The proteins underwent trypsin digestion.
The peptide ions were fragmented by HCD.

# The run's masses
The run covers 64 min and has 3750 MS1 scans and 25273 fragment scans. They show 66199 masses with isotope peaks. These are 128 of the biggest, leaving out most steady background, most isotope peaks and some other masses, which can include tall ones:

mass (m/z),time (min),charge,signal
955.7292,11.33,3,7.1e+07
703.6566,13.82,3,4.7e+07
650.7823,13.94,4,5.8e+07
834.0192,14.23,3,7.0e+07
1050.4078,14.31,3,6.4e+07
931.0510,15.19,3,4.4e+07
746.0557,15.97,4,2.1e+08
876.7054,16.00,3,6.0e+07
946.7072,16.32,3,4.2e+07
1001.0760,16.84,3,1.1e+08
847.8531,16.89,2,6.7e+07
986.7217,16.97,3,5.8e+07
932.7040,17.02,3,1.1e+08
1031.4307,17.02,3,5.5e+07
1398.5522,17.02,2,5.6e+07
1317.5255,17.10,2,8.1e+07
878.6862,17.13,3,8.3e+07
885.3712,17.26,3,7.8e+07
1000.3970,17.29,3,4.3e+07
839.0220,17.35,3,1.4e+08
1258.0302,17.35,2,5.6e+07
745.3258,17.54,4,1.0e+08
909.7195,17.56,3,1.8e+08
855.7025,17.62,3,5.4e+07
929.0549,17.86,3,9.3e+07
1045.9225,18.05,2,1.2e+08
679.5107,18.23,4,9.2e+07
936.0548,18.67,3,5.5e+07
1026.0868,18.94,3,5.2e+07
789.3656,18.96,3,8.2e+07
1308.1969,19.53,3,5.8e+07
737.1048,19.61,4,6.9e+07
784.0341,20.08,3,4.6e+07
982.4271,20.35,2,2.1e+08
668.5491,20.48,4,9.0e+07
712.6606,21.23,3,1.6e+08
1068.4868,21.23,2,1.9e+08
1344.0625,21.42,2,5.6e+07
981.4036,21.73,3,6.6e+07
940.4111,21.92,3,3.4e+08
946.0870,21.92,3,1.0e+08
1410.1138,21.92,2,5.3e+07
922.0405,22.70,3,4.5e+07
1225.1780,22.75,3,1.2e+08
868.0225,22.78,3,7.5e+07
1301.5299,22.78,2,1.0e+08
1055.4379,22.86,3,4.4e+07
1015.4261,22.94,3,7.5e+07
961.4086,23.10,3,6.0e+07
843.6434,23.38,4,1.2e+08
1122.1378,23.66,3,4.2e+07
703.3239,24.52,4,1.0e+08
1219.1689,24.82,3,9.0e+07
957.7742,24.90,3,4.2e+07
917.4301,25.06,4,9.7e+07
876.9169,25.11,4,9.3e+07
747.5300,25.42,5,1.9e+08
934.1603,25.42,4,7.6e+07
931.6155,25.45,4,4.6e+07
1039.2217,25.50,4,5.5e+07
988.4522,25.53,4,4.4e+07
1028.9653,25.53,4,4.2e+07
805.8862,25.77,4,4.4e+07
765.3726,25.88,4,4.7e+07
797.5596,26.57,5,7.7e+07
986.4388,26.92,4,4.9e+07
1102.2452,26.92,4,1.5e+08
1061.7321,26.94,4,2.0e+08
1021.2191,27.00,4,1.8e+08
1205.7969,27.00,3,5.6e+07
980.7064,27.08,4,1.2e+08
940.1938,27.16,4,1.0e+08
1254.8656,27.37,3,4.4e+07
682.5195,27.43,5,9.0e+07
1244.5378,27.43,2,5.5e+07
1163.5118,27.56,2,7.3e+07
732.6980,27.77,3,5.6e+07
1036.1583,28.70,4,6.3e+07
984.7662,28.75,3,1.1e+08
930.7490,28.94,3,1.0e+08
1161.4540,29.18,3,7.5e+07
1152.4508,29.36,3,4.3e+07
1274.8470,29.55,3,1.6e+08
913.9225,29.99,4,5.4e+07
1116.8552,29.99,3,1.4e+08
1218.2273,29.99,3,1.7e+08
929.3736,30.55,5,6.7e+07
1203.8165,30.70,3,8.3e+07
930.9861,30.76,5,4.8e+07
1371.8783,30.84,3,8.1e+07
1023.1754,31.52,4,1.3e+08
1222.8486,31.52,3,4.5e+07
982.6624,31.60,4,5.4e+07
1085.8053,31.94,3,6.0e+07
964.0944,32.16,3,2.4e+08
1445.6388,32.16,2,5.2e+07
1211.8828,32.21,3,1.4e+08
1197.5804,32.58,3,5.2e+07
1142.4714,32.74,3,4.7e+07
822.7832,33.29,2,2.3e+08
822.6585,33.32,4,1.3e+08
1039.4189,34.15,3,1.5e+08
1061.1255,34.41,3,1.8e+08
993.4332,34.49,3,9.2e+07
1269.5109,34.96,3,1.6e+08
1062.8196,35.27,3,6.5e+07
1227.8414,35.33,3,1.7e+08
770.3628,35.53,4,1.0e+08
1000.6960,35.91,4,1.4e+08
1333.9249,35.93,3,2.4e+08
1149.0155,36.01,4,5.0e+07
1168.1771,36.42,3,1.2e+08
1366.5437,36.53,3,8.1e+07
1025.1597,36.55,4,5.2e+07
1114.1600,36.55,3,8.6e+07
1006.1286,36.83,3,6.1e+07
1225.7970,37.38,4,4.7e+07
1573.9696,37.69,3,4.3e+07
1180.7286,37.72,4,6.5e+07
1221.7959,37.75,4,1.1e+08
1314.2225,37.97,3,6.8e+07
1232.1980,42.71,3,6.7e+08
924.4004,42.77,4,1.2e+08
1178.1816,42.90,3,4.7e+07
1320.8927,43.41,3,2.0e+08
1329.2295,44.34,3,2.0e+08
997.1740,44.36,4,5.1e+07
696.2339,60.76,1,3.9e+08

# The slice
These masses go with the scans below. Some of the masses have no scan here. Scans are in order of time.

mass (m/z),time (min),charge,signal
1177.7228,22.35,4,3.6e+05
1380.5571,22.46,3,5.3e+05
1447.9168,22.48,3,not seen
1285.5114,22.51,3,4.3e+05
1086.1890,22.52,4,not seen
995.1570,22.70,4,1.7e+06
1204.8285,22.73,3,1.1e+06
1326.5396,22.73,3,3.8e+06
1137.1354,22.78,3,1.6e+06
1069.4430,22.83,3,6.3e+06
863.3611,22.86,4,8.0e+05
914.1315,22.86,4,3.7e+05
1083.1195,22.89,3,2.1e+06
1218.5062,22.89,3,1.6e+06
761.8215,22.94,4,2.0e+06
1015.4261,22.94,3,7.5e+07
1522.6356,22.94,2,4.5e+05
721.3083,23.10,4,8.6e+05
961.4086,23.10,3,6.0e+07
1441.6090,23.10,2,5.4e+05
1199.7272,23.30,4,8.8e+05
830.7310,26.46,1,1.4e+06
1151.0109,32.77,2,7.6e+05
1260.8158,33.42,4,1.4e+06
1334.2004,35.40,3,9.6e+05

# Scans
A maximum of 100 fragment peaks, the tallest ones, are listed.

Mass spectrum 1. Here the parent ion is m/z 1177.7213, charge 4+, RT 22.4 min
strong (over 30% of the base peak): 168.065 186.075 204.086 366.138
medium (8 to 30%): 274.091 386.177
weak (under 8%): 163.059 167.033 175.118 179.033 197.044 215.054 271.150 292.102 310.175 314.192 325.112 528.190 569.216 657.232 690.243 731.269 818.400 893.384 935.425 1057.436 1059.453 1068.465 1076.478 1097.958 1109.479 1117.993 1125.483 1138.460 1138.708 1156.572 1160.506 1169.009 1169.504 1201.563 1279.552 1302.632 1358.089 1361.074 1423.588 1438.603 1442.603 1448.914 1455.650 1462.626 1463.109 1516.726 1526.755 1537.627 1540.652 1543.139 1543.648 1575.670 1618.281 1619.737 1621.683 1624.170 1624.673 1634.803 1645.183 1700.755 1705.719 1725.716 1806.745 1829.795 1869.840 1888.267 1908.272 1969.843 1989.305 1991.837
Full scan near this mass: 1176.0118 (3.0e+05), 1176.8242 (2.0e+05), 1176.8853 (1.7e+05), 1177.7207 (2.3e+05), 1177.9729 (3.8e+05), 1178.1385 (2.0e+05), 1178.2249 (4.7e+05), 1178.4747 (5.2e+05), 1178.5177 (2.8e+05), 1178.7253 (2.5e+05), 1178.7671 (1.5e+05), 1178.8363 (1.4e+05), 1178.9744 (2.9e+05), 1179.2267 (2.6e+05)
Ion assignments:
175.118 y1 +R
271.150 b2 +RN
386.177 b3 +D
1423.588 b12
1537.627 b13 +N
1705.719 b15 +PA
1621.683 y14-NH3
168.065 ox HexNAc-2H2O
186.075 ox HexNAc-H2O
204.086 ox HexNAc
366.138 ox HexHexNAc
528.190 ox Hex2HexNAc
1076.478 Y0^2+
1279.552 Y2^2+
Best candidate: RNDAGSYEC(cam)EIQNPASANR plus an N-glycan near 2556 Da; its composition is open
Conf.: 0.90

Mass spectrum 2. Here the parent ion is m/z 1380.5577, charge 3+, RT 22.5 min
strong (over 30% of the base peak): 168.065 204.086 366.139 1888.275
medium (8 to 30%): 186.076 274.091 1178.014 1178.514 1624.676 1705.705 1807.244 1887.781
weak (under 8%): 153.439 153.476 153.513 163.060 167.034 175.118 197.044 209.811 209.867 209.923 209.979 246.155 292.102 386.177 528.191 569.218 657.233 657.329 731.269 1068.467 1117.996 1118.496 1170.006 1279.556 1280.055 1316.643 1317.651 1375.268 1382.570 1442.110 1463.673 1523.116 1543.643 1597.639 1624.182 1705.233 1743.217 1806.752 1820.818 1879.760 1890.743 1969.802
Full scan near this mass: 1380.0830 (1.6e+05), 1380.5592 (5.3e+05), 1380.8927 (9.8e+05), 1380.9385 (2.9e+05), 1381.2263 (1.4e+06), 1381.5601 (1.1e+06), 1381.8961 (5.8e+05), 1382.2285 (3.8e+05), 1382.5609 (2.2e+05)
Ion assignments: none made
Best candidate: unknown

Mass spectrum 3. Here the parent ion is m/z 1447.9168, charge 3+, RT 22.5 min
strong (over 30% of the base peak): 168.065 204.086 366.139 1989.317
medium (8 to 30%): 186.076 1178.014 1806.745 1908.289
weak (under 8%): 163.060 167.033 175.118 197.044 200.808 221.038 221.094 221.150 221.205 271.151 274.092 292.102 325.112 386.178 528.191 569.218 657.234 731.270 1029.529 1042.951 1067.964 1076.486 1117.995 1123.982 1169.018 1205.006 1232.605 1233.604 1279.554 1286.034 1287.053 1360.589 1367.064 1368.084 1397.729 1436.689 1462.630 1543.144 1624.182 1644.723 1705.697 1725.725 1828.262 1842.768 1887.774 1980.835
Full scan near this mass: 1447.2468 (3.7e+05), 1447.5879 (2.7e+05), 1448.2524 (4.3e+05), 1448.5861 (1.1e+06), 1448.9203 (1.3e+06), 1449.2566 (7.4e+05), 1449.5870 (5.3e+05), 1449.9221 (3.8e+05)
Ion assignments:
175.118 y1 +R
271.151 b2 +RN
386.178 b3 +D
1705.697 b15
168.065 ox HexNAc-2H2O
186.076 ox HexNAc-H2O
204.086 ox HexNAc
274.092 ox NeuAc-H2O
292.102 ox NeuAc
366.139 ox HexHexNAc
528.191 ox Hex2HexNAc
657.234 ox HexHexNAcNeuAc
1076.486 Y0^2+
1178.014 Y1^2+
1279.554 Y2^2+
1360.589 Y3^2+
Best candidate: RNDAGSYEC(cam)EIQNPASANR carrying about 2190 Da of N-glycan of unsettled composition
Conf.: 0.90

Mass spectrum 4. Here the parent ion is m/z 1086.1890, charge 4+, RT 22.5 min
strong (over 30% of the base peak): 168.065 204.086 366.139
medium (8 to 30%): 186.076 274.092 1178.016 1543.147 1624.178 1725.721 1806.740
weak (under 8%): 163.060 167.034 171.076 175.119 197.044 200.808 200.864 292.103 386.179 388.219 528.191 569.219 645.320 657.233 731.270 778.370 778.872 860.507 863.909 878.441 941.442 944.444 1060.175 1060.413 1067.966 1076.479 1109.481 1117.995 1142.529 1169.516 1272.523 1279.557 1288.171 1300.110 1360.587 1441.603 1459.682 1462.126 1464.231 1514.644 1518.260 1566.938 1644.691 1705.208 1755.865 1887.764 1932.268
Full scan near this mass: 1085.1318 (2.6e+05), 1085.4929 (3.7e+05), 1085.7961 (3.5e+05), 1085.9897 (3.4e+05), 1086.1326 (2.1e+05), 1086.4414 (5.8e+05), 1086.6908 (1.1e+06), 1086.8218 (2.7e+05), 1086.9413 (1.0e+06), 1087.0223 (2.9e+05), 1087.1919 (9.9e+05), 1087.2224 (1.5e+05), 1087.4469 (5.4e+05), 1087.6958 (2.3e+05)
Ion assignments: none made
Best candidate: none found

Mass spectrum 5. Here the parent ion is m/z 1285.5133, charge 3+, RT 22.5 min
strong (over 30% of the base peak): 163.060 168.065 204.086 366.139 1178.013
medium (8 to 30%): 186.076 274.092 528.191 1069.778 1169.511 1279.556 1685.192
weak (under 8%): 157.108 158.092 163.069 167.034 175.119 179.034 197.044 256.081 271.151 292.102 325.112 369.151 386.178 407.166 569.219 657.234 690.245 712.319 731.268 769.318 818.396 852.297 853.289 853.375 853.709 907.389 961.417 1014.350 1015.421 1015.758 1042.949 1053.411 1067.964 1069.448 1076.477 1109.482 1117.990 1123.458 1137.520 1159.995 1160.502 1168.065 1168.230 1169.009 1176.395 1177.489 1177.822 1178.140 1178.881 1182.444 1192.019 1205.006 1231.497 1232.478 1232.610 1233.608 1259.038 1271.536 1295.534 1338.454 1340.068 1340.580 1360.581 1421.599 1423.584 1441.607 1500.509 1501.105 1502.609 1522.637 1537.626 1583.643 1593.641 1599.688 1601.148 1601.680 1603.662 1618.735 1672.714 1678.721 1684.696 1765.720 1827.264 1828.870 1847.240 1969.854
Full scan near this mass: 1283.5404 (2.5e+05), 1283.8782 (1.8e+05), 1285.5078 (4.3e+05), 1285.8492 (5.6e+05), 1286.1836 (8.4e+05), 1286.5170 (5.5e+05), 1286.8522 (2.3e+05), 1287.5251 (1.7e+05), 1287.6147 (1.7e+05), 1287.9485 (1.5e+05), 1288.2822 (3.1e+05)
Ion assignments:
175.119 y1 +R
271.151 b2 +RN
386.178 b3 +D
1053.411 b9
1182.444 b10 +E
1295.534 b11 +I
1423.584 b12 +Q
1537.626 b13 +N
769.318 b13^2+
853.375 b15^2+ +PA
157.108 y1-H2O
158.092 y1-NH3
1678.721 y15-NH3
369.151 b3-NH3
168.065 ox HexNAc-2H2O
186.076 ox HexNAc-H2O
204.086 ox HexNAc
366.139 ox HexHexNAc
528.191 ox Hex2HexNAc
907.389 Y3^3+
961.417 Y4^3+
1015.421 Y5^3+
1076.477 Y0^2+
1178.013 Y1^2+
1279.556 Y2^2+
1360.581 Y3^2+
1441.607 Y4^2+
1522.637 Y5^2+
1015.758 Y5^3+ iso1
Best candidate: RNDAGSYEC(cam)EIQNPASANR carrying about 1703 Da of N-glycan of unsettled composition
Conf.: 0.90

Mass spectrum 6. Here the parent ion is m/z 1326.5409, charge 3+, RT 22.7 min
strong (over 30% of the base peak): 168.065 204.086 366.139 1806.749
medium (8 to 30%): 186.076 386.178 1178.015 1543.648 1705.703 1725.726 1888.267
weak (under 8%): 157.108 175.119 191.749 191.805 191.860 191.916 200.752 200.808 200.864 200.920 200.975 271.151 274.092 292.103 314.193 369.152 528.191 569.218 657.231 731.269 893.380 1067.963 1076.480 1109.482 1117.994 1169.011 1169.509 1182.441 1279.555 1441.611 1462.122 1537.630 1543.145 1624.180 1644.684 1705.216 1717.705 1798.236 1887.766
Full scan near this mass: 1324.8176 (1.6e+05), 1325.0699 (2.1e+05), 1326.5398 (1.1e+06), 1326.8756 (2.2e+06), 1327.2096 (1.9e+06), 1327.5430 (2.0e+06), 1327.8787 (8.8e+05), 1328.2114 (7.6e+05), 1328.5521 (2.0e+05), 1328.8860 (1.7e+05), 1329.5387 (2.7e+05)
Ion assignments:
175.119 y1 +R
271.151 b2 +RN
386.178 b3 +D
893.380 b8
1182.441 b10 +C(cam)E
1537.630 b13 +IQN
157.108 y1-H2O
369.152 b3-NH3
168.065 ox HexNAc-2H2O
186.076 ox HexNAc-H2O
204.086 ox HexNAc
366.139 ox HexHexNAc
528.191 ox Hex2HexNAc
1076.480 Y0^2+
1178.015 Y1^2+
1279.555 Y2^2+
1441.611 Y4^2+
Best candidate: RNDAGSYEC(cam)EIQNPASAN(HexNAc5Hex5)R
Conf.: 0.90

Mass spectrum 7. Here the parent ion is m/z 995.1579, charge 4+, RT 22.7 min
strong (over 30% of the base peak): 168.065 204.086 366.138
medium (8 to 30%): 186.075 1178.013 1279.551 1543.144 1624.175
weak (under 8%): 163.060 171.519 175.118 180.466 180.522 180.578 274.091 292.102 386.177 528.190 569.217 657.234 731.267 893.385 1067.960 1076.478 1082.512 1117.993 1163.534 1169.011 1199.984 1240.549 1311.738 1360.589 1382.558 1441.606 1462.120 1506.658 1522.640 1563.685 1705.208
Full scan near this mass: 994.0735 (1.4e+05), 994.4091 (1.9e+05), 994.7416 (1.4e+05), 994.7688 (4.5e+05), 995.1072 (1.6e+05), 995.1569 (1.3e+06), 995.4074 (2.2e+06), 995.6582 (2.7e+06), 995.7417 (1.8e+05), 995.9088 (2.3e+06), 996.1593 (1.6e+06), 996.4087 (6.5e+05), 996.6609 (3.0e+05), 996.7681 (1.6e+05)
Ion assignments: none made
Best candidate: no reliable match

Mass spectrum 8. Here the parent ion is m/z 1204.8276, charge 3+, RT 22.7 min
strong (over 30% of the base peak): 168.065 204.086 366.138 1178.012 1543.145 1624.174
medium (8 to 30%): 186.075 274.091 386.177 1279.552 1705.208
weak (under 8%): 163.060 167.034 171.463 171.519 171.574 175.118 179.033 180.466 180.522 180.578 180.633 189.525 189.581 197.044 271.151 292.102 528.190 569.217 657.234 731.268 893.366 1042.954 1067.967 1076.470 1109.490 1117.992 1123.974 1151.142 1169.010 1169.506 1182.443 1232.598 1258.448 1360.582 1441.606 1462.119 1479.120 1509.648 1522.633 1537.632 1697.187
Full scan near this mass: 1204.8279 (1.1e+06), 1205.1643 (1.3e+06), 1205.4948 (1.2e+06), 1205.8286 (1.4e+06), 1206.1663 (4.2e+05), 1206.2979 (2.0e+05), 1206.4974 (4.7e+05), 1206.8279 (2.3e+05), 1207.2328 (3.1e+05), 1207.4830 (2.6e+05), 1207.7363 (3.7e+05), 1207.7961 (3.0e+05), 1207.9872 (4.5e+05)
Ion assignments:
175.118 y1 +R
271.151 b2 +RN
386.177 b3 +D
893.366 b8
1182.443 b10 +C(cam)E
1537.632 b13 +IQN
168.065 ox HexNAc-2H2O
186.075 ox HexNAc-H2O
204.086 ox HexNAc
366.138 ox HexHexNAc
528.190 ox Hex2HexNAc
1076.470 Y0^2+
1178.012 Y1^2+
1279.552 Y2^2+
1360.582 Y3^2+
1441.606 Y4^2+
1522.633 Y5^2+
Best candidate: RNDAGSYEC(cam)EIQNPASANR, glycosylated (about 1461 Da of glycan, composition uncertain)
Conf.: 0.90

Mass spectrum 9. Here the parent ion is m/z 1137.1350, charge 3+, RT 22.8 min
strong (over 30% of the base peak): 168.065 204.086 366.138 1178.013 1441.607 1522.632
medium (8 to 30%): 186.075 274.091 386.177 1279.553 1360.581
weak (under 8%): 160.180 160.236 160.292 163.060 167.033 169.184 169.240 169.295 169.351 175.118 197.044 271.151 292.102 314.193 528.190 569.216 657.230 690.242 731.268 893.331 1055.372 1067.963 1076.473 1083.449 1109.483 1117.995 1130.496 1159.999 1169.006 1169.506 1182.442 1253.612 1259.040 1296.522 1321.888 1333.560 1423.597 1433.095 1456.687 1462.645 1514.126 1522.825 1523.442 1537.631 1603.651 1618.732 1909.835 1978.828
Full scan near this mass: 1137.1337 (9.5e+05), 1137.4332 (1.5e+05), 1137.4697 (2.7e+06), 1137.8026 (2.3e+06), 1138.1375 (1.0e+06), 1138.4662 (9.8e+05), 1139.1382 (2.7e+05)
Ion assignments:
175.118 y1 +R
271.151 b2 +RN
386.177 b3 +D
1182.442 b10
1423.597 b12 +IQ
1537.631 b13 +N
1978.828 y18-NH3
168.065 ox HexNAc-2H2O
186.075 ox HexNAc-H2O
204.086 ox HexNAc
366.138 ox HexHexNAc
528.190 ox Hex2HexNAc
1076.473 Y0^2+
1178.013 Y1^2+
1279.553 Y2^2+
1360.581 Y3^2+
1441.607 Y4^2+
1522.632 Y5^2+
Best candidate: RNDAGSYEC(cam)EIQNPASANR, glycosylated (about 1257 Da of glycan, composition uncertain)
Conf.: 0.90

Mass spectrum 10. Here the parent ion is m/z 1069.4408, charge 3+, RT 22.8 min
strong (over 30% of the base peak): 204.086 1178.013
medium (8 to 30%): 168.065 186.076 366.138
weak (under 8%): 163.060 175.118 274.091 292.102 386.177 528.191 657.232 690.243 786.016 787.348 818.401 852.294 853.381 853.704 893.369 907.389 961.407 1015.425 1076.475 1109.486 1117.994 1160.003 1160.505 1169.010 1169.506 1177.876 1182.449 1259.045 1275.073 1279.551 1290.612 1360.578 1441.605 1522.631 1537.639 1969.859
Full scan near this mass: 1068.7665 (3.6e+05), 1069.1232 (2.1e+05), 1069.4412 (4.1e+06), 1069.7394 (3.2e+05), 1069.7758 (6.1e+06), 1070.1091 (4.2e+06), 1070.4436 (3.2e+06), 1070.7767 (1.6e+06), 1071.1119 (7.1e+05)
Ion assignments:
175.118 y1 +R
386.177 b3 +RND
893.369 b8
1182.449 b10 +C(cam)E
1537.639 b13 +IQN
853.381 b15^2+ +PA
168.065 ox HexNAc-2H2O
186.076 ox HexNAc-H2O
204.086 ox HexNAc
366.138 ox HexHexNAc
528.191 ox Hex2HexNAc
907.389 Y3^3+
961.407 Y4^3+
1015.425 Y5^3+
1076.475 Y0^2+
1178.013 Y1^2+
1279.551 Y2^2+
1360.578 Y3^2+
1441.605 Y4^2+
1522.631 Y5^2+
Best candidate: RNDAGSYEC(cam)EIQNPASANR, glycosylated (about 1054 Da of glycan, composition uncertain)
Conf.: 0.90

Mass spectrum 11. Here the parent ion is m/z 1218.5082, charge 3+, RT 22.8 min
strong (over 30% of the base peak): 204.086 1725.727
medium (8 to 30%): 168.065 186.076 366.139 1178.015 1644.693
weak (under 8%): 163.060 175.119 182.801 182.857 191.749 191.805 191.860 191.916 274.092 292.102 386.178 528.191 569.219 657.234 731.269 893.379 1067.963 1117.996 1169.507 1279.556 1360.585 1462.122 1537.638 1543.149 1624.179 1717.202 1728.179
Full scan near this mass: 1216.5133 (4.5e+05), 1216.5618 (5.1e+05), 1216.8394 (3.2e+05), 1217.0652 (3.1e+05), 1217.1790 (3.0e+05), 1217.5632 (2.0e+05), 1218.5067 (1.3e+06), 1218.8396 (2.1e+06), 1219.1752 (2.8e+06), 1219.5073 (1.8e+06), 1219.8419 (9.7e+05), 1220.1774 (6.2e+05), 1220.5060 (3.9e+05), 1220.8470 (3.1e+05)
Ion assignments:
175.119 y1 +R
386.178 b3 +RND
893.379 b8
1537.638 b13
168.065 ox HexNAc-2H2O
186.076 ox HexNAc-H2O
204.086 ox HexNAc
366.139 ox HexHexNAc
528.191 ox Hex2HexNAc
1178.015 Y1^2+
1279.556 Y2^2+
1360.585 Y3^2+
Best candidate: RNDAGSYEC(cam)EIQNPASANR plus an N-glycan near 1502 Da; its composition is open
Conf.: 0.90

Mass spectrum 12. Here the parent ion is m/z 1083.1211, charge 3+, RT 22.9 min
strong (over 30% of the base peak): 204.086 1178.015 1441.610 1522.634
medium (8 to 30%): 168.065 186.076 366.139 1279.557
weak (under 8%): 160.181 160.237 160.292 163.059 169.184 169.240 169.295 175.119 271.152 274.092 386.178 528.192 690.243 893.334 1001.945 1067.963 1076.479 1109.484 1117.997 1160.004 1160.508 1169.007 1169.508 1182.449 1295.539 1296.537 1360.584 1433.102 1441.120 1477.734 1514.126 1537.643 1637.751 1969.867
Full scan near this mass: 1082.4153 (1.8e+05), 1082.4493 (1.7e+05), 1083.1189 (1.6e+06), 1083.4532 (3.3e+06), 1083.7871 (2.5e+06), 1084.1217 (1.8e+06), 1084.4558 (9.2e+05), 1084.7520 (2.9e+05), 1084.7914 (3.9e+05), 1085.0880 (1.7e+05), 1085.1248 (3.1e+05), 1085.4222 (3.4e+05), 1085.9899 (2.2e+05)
Ion assignments:
175.119 y1 +R
271.152 b2 +RN
386.178 b3 +D
1182.449 b10
1295.539 b11 +I
1537.643 b13 +QN
168.065 ox HexNAc-2H2O
186.076 ox HexNAc-H2O
204.086 ox HexNAc
366.139 ox HexHexNAc
528.192 ox Hex2HexNAc
1076.479 Y0^2+
1178.015 Y1^2+
1279.557 Y2^2+
1360.584 Y3^2+
1441.610 Y4^2+
1522.634 Y5^2+
1296.537 b11 iso1
Best candidate: RNDAGSYEC(cam)EIQNPASAN(HexNAc3Hex3)R
Conf.: 0.90

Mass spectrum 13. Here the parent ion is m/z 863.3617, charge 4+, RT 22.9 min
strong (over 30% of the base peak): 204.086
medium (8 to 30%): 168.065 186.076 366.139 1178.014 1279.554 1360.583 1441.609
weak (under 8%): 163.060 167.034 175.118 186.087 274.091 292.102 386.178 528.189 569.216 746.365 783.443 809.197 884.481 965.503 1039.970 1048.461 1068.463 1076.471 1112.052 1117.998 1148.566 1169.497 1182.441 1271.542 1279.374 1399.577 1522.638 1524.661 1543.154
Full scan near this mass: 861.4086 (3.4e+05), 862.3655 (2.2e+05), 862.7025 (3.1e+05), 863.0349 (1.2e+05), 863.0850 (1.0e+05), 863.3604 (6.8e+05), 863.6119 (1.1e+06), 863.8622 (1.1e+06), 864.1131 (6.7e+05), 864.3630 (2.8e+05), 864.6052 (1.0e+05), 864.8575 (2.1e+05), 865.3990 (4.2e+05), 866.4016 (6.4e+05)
Ion assignments: none made
Best candidate: none found

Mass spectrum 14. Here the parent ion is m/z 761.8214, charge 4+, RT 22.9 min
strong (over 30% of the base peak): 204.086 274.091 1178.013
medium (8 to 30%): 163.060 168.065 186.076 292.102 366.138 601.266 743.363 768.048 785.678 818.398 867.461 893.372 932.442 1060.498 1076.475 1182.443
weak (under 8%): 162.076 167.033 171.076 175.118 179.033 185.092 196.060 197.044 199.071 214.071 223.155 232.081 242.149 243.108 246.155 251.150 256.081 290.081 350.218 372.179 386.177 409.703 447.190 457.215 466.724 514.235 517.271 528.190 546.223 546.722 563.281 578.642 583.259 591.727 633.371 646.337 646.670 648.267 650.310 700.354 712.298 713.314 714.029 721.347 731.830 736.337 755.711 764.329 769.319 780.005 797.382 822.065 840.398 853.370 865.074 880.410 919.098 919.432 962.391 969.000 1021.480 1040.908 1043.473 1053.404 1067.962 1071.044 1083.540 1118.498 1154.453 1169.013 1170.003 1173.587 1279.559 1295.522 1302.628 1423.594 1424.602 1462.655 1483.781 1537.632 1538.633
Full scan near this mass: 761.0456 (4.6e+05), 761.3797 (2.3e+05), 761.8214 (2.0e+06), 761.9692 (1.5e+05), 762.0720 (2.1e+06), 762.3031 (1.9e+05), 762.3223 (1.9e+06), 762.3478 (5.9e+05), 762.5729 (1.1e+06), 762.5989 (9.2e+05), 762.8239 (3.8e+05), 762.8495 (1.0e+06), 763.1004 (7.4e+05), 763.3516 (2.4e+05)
Ion assignments:
175.118 y1 +R
386.177 b3 +RND
457.215 b4 +A
514.235 b5 +G
601.266 b6 +S
764.329 b7 +Y
893.372 b8 +E
447.190 b8^2+
1053.404 b9 +C(cam)
1182.443 b10 +E
591.727 b10^2+
1295.522 b11 +I
648.267 b11^2+
1423.594 b12 +Q
712.298 b12^2+
1537.632 b13 +N
769.319 b13^2+
853.370 b15^2+ +PA
840.398 y8-NH3
583.259 b6-H2O
736.337 a7
1154.453 a10
168.065 ox HexNAc-2H2O
186.076 ox HexNAc-H2O
204.086 ox HexNAc
366.138 ox HexHexNAc
528.190 ox Hex2HexNAc
785.678 Y1^3+
1076.475 Y0^2+
1178.013 Y1^2+
1279.559 Y2^2+
242.149 int(IQ)
243.108 int(QN)
290.081 int(EC(cam))
1424.602 b12 iso1
1538.633 b13 iso1
Best candidate: RNDAGSYEC(cam)EIQNPASANR carrying about 892 Da of N-glycan of unsettled composition
Conf.: 0.90

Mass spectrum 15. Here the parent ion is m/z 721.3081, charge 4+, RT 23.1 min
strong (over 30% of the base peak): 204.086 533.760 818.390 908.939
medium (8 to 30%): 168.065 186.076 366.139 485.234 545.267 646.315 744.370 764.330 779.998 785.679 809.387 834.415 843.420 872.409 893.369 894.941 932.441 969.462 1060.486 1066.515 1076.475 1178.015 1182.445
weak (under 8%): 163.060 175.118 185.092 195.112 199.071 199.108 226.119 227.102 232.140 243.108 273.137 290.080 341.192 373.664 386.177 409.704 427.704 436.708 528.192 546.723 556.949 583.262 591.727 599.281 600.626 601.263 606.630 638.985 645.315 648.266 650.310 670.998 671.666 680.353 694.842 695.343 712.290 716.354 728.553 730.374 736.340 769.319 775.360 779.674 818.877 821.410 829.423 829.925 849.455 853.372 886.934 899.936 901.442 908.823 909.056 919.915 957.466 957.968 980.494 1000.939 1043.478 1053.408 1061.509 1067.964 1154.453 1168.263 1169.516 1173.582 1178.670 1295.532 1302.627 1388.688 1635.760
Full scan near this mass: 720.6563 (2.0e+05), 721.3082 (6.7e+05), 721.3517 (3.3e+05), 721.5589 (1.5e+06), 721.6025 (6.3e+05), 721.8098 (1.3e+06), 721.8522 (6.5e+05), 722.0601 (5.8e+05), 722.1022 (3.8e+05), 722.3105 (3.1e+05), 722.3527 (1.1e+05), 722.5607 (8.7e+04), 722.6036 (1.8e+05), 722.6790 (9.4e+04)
Ion assignments:
175.118 y1 +R
386.177 b3 +RND
601.263 b6 +AGS
764.330 b7 +Y
893.369 b8 +E
1053.408 b9 +C(cam)
1182.445 b10 +E
591.727 b10^2+
1295.532 b11 +I
648.266 b11^2+
712.290 b12^2+ +Q
769.319 b13^2+ +N
853.372 b15^2+ +PA
583.262 b6-H2O
373.664 b7-H2O^2+
736.340 a7
1154.453 a10
168.065 ox HexNAc-2H2O
186.076 ox HexNAc-H2O
204.086 ox HexNAc
366.139 ox HexHexNAc
528.192 ox Hex2HexNAc
785.679 Y1^3+
1076.475 Y0^2+
1178.015 Y1^2+
485.234 int(EIQN)
Best candidate: RNDAGSYEC(cam)EIQNPASAN(HexNAc2Hex2)R
Conf.: 0.90

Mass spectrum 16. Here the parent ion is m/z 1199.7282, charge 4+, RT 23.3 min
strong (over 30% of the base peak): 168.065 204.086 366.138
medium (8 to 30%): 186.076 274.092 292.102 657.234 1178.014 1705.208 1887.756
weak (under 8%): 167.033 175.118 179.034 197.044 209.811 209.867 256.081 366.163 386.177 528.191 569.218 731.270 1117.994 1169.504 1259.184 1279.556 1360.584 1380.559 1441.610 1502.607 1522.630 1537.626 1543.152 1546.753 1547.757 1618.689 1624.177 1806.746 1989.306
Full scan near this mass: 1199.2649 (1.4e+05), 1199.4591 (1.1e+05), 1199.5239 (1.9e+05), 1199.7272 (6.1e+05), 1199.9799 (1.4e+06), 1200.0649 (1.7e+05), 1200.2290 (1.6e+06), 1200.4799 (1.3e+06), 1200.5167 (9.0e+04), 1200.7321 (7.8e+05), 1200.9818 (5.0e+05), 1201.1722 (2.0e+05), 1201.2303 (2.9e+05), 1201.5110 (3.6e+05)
Ion assignments: none made
Best candidate: unidentified

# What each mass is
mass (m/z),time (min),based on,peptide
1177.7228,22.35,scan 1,RNDAGSYEC(cam)EIQNPASANR plus an N-glycan near 2556 Da; its composition is open
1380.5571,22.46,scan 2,unassigned
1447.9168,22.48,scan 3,RNDAGSYEC(cam)EIQNPASANR carrying about 2190 Da of N-glycan of unsettled composition
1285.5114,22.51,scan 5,RNDAGSYEC(cam)EIQNPASANR carrying about 1703 Da of N-glycan of unsettled composition
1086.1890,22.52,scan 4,unassigned
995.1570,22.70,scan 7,unassigned
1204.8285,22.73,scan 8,RNDAGSYEC(cam)EIQNPASANR plus an N-glycan near 1461 Da; its composition is open
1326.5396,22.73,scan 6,RNDAGSYEC(cam)EIQNPASAN(HexNAc5Hex5)R
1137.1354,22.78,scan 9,"RNDAGSYEC(cam)EIQNPASANR, glycosylated (about 1257 Da of glycan, composition uncertain)"
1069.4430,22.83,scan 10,"RNDAGSYEC(cam)EIQNPASANR with an N-glycan of about 1054 Da, composition not settled"
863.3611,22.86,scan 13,unassigned
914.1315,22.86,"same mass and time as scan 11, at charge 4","RNDAGSYEC(cam)EIQNPASANR with an N-glycan of about 1502 Da, composition not settled"
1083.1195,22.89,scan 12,RNDAGSYEC(cam)EIQNPASAN(HexNAc3Hex3)R
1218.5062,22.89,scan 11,"RNDAGSYEC(cam)EIQNPASANR with an N-glycan of about 1502 Da, composition not settled"
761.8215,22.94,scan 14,"RNDAGSYEC(cam)EIQNPASANR with an N-glycan of about 892 Da, composition not settled"
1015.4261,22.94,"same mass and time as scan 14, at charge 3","RNDAGSYEC(cam)EIQNPASANR with an N-glycan of about 892 Da, composition not settled"
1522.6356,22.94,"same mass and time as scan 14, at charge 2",RNDAGSYEC(cam)EIQNPASANR plus an N-glycan near 892 Da; its composition is open
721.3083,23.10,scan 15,RNDAGSYEC(cam)EIQNPASAN(HexNAc2Hex2)R
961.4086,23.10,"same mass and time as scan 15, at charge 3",RNDAGSYEC(cam)EIQNPASAN(HexNAc2Hex2)R
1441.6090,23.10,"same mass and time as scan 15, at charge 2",RNDAGSYEC(cam)EIQNPASAN(HexNAc2Hex2)R
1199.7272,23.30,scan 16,unassigned
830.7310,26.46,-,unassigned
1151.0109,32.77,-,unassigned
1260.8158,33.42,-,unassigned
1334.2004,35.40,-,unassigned